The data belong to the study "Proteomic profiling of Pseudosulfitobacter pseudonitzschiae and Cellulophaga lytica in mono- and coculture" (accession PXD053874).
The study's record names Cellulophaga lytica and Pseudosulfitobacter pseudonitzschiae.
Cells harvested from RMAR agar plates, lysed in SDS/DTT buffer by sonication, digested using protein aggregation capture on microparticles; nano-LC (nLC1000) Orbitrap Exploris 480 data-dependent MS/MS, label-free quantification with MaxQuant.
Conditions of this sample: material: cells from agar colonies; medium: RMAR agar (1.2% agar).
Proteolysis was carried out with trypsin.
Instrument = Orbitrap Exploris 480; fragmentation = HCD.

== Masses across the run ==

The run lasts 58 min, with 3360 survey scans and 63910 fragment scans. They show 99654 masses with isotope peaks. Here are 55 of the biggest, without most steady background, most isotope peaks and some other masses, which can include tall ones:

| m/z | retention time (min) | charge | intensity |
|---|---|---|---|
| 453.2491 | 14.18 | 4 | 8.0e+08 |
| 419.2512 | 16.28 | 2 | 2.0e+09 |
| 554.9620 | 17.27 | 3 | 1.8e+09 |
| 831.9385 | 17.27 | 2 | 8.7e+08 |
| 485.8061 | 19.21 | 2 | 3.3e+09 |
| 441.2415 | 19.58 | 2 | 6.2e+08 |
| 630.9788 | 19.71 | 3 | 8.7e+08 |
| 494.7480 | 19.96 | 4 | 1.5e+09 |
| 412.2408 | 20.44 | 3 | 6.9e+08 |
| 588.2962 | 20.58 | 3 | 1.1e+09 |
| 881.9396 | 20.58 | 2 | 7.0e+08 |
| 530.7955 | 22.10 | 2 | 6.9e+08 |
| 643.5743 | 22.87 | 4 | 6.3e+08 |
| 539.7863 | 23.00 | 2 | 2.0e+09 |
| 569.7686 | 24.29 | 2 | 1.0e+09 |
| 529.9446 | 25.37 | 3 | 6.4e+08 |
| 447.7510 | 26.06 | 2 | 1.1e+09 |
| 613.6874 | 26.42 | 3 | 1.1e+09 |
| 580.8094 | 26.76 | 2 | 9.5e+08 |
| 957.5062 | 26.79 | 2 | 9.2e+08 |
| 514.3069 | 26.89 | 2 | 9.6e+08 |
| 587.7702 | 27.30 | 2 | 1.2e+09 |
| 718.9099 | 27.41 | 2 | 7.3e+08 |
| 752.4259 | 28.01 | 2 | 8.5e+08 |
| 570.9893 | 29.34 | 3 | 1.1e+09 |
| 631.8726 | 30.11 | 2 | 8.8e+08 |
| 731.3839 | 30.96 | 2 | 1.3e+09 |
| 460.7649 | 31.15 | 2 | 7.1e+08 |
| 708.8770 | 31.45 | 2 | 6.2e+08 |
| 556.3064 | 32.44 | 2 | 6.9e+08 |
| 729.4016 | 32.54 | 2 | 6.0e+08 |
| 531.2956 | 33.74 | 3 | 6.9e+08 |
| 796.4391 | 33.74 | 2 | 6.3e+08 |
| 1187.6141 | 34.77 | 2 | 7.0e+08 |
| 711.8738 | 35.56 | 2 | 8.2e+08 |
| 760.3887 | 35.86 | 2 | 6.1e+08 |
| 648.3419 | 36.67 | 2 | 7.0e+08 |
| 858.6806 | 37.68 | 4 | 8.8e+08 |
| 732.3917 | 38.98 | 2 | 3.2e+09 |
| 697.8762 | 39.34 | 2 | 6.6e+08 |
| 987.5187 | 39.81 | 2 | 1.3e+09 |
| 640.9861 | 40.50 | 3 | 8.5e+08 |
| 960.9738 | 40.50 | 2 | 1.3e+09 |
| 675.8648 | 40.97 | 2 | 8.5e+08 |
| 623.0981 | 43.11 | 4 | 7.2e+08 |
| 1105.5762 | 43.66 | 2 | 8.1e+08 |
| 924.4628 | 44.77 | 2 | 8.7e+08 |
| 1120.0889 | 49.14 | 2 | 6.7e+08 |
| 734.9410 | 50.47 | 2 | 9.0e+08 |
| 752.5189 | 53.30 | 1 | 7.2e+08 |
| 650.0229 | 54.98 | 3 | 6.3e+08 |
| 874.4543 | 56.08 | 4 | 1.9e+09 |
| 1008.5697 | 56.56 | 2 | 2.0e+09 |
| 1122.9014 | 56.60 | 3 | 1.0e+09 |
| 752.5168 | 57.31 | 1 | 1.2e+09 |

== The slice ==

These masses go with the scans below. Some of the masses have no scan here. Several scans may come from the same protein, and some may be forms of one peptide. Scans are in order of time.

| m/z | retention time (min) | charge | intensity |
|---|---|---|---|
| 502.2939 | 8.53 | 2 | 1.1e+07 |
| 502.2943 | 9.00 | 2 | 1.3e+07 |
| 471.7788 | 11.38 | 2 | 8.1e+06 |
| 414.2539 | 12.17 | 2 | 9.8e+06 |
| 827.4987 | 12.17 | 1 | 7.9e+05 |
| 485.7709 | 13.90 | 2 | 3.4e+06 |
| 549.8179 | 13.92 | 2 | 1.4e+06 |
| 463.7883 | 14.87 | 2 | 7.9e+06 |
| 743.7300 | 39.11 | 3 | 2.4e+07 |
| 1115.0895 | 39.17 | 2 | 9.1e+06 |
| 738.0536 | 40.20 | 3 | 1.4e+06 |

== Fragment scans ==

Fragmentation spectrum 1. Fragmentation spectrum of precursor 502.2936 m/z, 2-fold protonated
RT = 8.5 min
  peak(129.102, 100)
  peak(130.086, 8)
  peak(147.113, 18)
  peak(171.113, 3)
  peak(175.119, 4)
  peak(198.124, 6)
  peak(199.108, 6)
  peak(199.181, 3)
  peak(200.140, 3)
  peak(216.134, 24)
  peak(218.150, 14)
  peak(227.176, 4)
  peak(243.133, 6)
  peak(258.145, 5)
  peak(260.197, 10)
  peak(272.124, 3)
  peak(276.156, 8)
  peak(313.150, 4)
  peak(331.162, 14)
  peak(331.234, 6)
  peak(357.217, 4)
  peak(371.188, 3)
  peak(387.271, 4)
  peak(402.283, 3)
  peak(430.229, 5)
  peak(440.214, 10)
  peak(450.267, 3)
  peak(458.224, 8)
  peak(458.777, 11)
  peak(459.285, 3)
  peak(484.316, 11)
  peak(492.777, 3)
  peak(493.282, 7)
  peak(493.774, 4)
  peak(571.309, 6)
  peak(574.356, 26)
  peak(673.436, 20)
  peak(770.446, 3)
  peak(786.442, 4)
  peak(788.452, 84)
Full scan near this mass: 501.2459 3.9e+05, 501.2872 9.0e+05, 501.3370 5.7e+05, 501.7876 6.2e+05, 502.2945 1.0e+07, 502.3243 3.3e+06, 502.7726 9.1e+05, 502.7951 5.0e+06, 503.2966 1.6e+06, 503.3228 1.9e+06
Interpreted peaks: 147.113 -> y1 +K, 218.150 -> y2 +A, 331.234 -> y3 +I, 574.356 -> y6 +ATA, 788.452 -> y8 +DV, 458.777 -> y9(2+) +K, 216.134 -> b2 +SK, 331.162 -> b3 +D, 430.229 -> b4 +V, 786.442 -> b8, 129.102 -> y1-18, 130.086 -> y1-17, 200.140 -> y2-18, 770.446 -> y8-18, 450.267 -> y9-17(2+), 198.124 -> b2-18, 199.108 -> b2-17, 313.150 -> b3-18, 493.774 -> parent-17(2+), 171.113 -> int VA, 357.217 -> int ATAI
Putative peptide: SKDVATAIAK (99%)
From: Small ribosomal subunit protein uS5 (rpsE, F0RF09)

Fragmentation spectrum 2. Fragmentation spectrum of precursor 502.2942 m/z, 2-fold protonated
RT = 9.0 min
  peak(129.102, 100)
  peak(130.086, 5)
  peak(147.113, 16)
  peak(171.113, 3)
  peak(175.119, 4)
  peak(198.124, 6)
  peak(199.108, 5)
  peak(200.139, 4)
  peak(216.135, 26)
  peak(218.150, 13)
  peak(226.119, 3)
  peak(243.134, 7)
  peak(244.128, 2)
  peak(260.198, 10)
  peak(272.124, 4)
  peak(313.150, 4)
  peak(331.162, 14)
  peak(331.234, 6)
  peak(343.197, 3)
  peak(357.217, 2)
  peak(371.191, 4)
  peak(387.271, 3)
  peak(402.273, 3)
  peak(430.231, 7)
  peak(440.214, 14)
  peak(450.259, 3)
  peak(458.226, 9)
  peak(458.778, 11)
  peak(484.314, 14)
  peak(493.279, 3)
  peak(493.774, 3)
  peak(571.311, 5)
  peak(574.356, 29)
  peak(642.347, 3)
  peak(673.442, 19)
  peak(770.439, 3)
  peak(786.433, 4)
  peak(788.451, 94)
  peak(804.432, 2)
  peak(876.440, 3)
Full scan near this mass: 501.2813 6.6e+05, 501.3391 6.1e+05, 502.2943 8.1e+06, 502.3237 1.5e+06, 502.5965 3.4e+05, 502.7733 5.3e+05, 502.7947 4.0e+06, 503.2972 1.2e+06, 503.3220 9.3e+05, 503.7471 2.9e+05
Same precursor as scan 1. Recurring here: scan 1's b4, b8, y1, y2, y3, y6, y8 and y9(2+).
Interpreted peaks: 147.113 -> y1 +K, 218.150 -> y2 +A, 331.234 -> y3 +I, 402.273 -> y4 +A, 574.356 -> y6 +AT, 788.451 -> y8 +DV, 458.778 -> y9(2+) +K, 216.135 -> b2 +SK, 331.162 -> b3 +D, 430.231 -> b4 +V, 786.433 -> b8, 129.102 -> y1-18, 130.086 -> y1-17, 200.139 -> y2-18, 770.439 -> y8-18, 198.124 -> b2-18, 199.108 -> b2-17, 313.150 -> b3-18, 171.113 -> int VA, 244.128 -> int KD, 343.197 -> int KDV, 357.217 -> int ATAI
Putative peptide: SKDVATAIAK (99%)
From: Small ribosomal subunit protein uS5 (rpsE, F0RF09)

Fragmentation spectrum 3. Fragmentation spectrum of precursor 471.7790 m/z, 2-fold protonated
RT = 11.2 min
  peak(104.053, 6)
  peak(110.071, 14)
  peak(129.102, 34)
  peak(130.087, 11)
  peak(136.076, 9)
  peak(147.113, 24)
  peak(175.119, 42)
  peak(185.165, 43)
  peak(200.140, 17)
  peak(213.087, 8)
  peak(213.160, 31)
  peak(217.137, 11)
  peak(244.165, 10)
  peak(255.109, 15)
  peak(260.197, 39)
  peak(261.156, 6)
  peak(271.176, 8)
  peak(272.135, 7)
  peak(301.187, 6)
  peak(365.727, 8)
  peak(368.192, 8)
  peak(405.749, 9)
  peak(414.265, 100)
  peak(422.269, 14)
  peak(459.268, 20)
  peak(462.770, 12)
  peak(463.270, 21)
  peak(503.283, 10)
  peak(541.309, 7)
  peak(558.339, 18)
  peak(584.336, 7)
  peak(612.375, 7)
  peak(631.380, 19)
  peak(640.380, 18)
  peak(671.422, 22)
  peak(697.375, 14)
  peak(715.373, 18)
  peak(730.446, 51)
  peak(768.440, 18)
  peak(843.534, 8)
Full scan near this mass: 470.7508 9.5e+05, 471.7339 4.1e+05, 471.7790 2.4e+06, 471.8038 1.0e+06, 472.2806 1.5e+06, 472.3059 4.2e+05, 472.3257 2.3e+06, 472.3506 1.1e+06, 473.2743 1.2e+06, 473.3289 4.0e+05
Interpreted peaks: 175.119 -> y1 +R, 459.268 -> y4 +GVQ, 558.339 -> y5 +V, 671.422 -> y6 +L, 414.265 -> y7(2+) +R, 272.135 -> b2 +DR, 541.309 -> b5 +LVG, 640.380 -> b6 +V, 768.440 -> b7 +Q, 405.749 -> y7-17(2+), 255.109 -> b2-17, 368.192 -> b3-17, 462.770 -> parent-18(2+), 463.270 -> parent-17(2+)
Putative peptide: DRLVGVQR (99%)
From: Small ribosomal subunit protein uS5 (rpsE, F0RF09)
Probably mixed in: VIVKDGAIK [z=2] - 147.113 -> y1, 213.160 -> b2, 260.197 -> y2, 503.283 -> y5, 612.375 -> b6, 631.380 -> y6, 730.446 -> y7, 843.534 -> y8

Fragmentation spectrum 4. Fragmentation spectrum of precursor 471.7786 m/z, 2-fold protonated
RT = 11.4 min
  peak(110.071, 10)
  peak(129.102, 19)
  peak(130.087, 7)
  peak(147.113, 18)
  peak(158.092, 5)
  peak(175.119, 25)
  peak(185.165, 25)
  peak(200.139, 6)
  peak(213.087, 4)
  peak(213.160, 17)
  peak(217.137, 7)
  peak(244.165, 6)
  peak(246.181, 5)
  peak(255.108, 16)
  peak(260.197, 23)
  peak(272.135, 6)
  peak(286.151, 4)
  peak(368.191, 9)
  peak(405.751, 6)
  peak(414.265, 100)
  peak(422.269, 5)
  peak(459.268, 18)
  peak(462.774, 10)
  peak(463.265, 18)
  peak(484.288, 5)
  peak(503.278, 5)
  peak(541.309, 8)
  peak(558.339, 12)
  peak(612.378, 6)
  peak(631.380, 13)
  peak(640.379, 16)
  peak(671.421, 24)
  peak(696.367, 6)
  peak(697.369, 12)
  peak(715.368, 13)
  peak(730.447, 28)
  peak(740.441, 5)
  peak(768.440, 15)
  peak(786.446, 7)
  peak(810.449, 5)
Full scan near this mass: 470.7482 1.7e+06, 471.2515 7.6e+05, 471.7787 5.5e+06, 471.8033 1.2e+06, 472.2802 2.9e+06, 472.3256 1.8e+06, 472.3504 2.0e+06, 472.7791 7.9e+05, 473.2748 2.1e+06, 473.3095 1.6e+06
The same precursor as scan 3 and at about the same time. The peaks in common include scan 3's b5, b6, b7, y1, y4, y5, y6 and y7(2+).
Interpreted peaks: 175.119 -> y1 +R, 459.268 -> y4 +GVQ, 558.339 -> y5 +V, 671.421 -> y6 +L, 414.265 -> y7(2+) +R, 272.135 -> b2 +DR, 484.288 -> b4 +LV, 541.309 -> b5 +G, 640.379 -> b6 +V, 768.440 -> b7 +Q, 158.092 -> y1-17, 286.151 -> y2-17, 405.751 -> y7-17(2+), 255.108 -> b2-17, 368.191 -> b3-17, 740.441 -> a7, 462.774 -> parent-18(2+), 463.265 -> parent-17(2+), 185.165 -> int LV-28, 213.160 -> int LV
Putative peptide: DRLVGVQR (99%)
From: Small ribosomal subunit protein uS5 (rpsE, F0RF09)

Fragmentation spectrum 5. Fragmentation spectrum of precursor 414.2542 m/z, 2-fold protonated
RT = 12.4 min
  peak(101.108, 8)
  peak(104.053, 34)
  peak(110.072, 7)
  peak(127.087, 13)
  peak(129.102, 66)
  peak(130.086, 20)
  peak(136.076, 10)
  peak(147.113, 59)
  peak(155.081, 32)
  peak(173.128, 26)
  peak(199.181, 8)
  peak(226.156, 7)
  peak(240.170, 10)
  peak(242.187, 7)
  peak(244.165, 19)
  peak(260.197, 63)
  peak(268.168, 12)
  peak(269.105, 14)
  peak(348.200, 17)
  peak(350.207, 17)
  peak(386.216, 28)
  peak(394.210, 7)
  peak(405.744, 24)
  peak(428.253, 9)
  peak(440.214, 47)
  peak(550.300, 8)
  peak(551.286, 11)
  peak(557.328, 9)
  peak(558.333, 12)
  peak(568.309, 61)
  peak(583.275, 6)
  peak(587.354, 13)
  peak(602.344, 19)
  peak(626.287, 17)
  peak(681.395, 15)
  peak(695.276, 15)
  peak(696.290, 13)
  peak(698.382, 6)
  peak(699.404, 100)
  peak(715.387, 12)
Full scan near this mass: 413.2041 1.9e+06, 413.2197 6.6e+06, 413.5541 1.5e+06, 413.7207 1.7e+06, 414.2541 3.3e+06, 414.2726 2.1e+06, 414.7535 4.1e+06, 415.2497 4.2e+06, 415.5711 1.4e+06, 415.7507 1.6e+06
Interpreted peaks: 147.113 -> y1 +K, 260.197 -> y2 +L, 699.404 -> y7, 350.207 -> y7(2+), 226.156 -> b2 +KP, 568.309 -> b6, 681.395 -> b7 +L, 129.102 -> y1-18, 130.086 -> y1-17, 242.187 -> y2-18, 550.300 -> b6-18, 551.286 -> b6-17, 101.108 -> a1, 405.744 -> parent-17(2+), 127.087 -> int PG-28, 155.081 -> int PG, 440.214 -> int PGGLD
Putative peptide: KPGGLDLK (95%)
From: Small ribosomal subunit protein uS5 (rpsE, F0RF09)

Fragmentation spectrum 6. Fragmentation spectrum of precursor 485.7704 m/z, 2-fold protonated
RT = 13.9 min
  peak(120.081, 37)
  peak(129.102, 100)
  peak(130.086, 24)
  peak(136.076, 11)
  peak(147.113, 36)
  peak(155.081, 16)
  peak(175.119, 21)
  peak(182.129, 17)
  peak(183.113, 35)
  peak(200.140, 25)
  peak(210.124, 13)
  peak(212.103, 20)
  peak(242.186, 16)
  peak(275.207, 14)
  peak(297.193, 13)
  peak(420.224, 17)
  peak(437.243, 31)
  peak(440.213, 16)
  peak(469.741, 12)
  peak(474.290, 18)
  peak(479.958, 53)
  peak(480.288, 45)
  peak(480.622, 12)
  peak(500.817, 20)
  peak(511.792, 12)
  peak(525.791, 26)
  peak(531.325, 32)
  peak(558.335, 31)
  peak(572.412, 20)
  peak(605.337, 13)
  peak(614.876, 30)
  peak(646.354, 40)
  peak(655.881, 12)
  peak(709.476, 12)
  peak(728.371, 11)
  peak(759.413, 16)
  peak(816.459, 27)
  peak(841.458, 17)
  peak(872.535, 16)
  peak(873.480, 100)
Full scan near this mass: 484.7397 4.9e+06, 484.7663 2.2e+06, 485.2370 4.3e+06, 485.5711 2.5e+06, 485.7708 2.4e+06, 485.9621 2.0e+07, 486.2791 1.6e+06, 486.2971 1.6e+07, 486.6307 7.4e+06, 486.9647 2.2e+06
Interpreted peaks: 175.119 -> y1 +R, 531.325 -> y4 +LKD, 646.354 -> y5 +D, 816.459 -> y7 +GL, 873.480 -> y8 +G, 437.243 -> y8(2+), 155.081 -> b2 +PG, 212.103 -> b3 +G, 440.213 -> b5 +LD
Putative peptide: PGGLDLKDR (99%)
From: Small ribosomal subunit protein uS5 (rpsE, F0RF09)

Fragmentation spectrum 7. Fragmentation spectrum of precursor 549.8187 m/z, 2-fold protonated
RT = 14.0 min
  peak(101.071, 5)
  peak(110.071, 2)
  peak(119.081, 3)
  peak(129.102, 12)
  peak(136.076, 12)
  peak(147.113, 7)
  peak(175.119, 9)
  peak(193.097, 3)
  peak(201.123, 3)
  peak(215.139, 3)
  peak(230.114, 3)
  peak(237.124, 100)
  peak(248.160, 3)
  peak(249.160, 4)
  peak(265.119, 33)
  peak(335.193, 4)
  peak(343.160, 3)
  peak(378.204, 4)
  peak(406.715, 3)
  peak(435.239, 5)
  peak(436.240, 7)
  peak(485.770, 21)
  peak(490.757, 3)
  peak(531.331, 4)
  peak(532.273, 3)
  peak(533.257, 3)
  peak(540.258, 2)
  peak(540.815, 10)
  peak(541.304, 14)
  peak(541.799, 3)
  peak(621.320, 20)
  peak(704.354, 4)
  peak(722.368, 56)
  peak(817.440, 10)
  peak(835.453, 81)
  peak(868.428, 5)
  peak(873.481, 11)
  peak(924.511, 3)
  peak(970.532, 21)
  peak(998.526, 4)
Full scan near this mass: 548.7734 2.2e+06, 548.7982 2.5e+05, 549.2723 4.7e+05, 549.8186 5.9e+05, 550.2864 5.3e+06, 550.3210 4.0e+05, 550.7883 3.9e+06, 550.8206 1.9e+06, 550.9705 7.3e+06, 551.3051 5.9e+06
Compared with scan 6, the neutral mass is about 128.10 Da heavier. The peaks in common include that scan's y1, y4 and y8.
Interpreted peaks: 175.119 -> y1 +R, 531.331 -> y4 +LKD, 873.481 -> y8, 970.532 -> y9 +P, 485.770 -> y9(2+), 924.511 -> b9, 540.815 -> parent-18(2+), 541.304 -> parent-17(2+)
Putative peptide: KPGGLDLKDR (70%)
From: Small ribosomal subunit protein uS5 (rpsE, F0RF09), if the peptide is right

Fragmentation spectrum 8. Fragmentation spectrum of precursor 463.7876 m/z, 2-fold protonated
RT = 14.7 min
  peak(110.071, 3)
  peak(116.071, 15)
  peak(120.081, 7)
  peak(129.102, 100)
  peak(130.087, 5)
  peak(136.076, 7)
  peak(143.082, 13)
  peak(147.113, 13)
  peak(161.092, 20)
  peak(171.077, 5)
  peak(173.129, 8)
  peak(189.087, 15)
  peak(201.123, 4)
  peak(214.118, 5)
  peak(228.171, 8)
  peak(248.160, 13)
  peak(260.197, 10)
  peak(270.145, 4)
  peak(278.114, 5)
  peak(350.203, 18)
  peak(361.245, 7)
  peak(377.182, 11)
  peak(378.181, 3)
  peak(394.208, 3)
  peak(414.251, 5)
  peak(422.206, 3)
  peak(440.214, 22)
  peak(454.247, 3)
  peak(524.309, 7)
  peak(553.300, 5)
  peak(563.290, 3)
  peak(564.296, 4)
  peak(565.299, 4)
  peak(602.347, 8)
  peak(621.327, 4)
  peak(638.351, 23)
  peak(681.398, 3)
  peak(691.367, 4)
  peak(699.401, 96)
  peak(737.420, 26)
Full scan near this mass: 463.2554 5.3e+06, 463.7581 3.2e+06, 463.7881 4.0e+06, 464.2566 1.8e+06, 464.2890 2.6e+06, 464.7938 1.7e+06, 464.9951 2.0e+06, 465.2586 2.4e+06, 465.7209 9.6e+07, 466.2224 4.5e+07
Against scan 5, the neutral mass is about 99.07 Da heavier. The peaks in common include scan 5's y1, y2, y7 and y7(2+).
Interpreted peaks: 147.113 -> y1 +K, 260.197 -> y2 +L, 602.347 -> y6, 699.401 -> y7 +P, 350.203 -> y7(2+), 414.251 -> y8(2+) +K, 228.171 -> b2 +VK, 129.102 -> y1-18, 130.087 -> y1-17, 681.398 -> y7-18, 440.214 -> int PGGLD, 553.300 -> int PGGLDL
Putative peptide: VKPGGLDLK (99%)
From: Small ribosomal subunit protein uS5 (rpsE, F0RF09)

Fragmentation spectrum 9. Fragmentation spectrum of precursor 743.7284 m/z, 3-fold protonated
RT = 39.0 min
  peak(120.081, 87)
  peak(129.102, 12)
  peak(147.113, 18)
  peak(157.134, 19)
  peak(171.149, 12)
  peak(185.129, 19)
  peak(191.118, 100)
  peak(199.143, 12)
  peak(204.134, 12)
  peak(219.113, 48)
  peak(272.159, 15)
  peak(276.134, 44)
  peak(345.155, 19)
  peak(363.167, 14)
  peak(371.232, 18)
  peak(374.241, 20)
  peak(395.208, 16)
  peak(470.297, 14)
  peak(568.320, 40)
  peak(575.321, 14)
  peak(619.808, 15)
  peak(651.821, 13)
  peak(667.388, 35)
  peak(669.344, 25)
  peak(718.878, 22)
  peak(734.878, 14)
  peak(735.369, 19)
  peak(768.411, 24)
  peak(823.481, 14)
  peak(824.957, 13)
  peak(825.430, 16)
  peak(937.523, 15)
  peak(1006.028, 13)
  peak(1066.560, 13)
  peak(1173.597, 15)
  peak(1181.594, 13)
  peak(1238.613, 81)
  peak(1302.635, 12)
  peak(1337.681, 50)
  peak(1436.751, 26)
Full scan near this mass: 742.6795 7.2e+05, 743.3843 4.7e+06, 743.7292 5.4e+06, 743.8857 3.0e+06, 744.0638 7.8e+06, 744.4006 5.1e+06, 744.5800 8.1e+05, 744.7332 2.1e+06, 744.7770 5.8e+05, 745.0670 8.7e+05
Interpreted peaks: 147.113 -> y1 +K, 204.134 -> y2 +G, 374.241 -> y4 +GL, 568.320 -> y6 +GH, 667.388 -> y7 +V, 823.481 -> y9 +GV, 937.523 -> y10 +N, 1066.560 -> y11 +E, 1181.594 -> y12 +D, 1238.613 -> y13 +G, 619.808 -> y13(2+), 1337.681 -> y14 +V, 669.344 -> y14(2+), 1436.751 -> y15 +V, 718.878 -> y15(2+), 768.411 -> y16(2+) +V, 824.957 -> y17(2+) +I, 1006.028 -> y21(2+), 219.113 -> b2 +AF, 276.134 -> b3 +G, 129.102 -> y1-18, 191.118 -> a2, 157.134 -> int AI-28, 171.149 -> int VV-28, 185.129 -> int AI, 199.143 -> int VV, 272.159 -> int SAI, 363.167 -> int GFSA, 371.232 -> int SAIV, 120.081 -> immonium F
Putative peptide: AFGFSAIVVVGDENGVVGHGLGK (98%)
From: Small ribosomal subunit protein uS5 (rpsE, F0RF09)

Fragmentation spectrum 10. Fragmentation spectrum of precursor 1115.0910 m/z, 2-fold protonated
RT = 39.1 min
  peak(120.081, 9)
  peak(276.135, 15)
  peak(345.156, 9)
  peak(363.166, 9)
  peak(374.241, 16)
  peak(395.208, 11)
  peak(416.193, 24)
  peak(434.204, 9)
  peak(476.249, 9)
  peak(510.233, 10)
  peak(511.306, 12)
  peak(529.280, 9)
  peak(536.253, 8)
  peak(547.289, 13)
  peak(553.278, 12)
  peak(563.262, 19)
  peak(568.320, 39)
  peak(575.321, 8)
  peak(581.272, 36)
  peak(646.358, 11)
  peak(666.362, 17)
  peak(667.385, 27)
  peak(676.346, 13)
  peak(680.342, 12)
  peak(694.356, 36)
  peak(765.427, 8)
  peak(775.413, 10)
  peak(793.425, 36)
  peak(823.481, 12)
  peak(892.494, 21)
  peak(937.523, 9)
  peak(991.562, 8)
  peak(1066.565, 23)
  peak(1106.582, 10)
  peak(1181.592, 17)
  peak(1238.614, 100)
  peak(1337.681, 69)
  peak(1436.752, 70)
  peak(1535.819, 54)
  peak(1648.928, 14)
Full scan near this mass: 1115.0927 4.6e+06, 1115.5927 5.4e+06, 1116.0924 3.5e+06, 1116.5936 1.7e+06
The same neutral mass as scan 9, at another charge and at about the same time. Shared peaks include that scan's y7, y9, y10, y11, y12, y13, y14 and y15.
Interpreted peaks: 374.241 -> y4, 568.320 -> y6 +GH, 667.385 -> y7 +V, 823.481 -> y9 +GV, 937.523 -> y10 +N, 1066.565 -> y11 +E, 1181.592 -> y12 +D, 1238.614 -> y13 +G, 1337.681 -> y14 +V, 1436.752 -> y15 +V, 1535.819 -> y16 +V, 276.135 -> b3 +AFG, 510.233 -> b5 +FS, 581.272 -> b6 +A, 694.356 -> b7 +I, 793.425 -> b8 +V, 892.494 -> b9 +V, 991.562 -> b10 +V, 563.262 -> b6-18, 676.346 -> b7-18, 775.413 -> b8-18, 553.278 -> a6, 666.362 -> a7, 765.427 -> a8, 1106.582 -> parent-17(2+), 363.166 -> int GFSA, 120.081 -> immonium F
Putative peptide: AFGFSAIVVVGDENGVVGHGLGK (98%)
From: Small ribosomal subunit protein uS5 (rpsE, F0RF09)

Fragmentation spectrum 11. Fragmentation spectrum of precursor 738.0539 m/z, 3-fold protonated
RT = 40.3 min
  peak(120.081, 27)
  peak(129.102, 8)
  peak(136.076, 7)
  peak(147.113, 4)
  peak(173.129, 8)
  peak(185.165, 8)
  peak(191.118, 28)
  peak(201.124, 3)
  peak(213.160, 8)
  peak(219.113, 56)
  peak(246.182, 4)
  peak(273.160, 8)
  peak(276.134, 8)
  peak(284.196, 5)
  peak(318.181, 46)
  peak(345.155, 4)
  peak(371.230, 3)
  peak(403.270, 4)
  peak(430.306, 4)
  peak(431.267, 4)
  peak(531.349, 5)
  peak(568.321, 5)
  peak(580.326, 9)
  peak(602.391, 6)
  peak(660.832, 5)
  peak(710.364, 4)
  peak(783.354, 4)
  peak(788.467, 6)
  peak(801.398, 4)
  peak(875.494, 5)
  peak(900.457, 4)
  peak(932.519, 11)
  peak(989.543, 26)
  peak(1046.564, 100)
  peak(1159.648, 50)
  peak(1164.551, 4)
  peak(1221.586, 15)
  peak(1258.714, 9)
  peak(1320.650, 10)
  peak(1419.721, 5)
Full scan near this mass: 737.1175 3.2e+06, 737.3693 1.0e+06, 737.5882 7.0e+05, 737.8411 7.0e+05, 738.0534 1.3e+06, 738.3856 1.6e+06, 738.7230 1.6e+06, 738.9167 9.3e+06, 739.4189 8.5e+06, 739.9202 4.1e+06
Interpreted peaks: 147.113 -> y1 +K, 568.321 -> y6, 1221.586 -> y13, 1320.650 -> y14 +V, 660.832 -> y14(2+), 1419.721 -> y15 +V, 710.364 -> y15(2+), 219.113 -> b2 +AF, 276.134 -> b3 +G, 129.102 -> y1-18, 191.118 -> a2, 284.196 -> int AIV, 371.230 -> int SAIV, 120.081 -> immonium F
Putative peptide: AFGFSAIVVVGDEN[Ammonia-loss]GVVGHGLGK (35%)
From: Small ribosomal subunit protein uS5 (rpsE, F0RF09), if the peptide is right

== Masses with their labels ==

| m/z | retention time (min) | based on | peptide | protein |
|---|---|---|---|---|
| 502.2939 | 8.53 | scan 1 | SKDVATAIAK | rpsE |
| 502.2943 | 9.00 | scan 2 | SKDVATAIAK | rpsE |
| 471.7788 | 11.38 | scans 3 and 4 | DRLVGVQR | rpsE |
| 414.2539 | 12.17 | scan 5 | KPGGLDLK | rpsE |
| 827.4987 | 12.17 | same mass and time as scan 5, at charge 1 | KPGGLDLK | rpsE |
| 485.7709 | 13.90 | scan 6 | PGGLDLKDR | rpsE |
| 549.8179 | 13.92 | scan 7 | KPGGLDLKDR (uncertain) | rpsE, if the peptide is right |
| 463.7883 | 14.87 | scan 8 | VKPGGLDLK | rpsE |
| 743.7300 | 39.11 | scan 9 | AFGFSAIVVVGDENGVVGHGLGK | rpsE |
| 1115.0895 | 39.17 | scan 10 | AFGFSAIVVVGDENGVVGHGLGK | rpsE |
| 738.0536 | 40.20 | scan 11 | AFGFSAIVVVGDEN[Ammonia-loss]GVVGHGLGK (only a guess) | rpsE, if the peptide is right |

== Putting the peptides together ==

- Scans 1, 2, 3, 4, 5, 6, 8, 9 and 10: 6 peptides of Small ribosomal subunit protein uS5 (rpsE, F0RF09). These scans cover residues 11-27 and 37-69 of its 174 residues. Scans 7 and 11 may belong here too.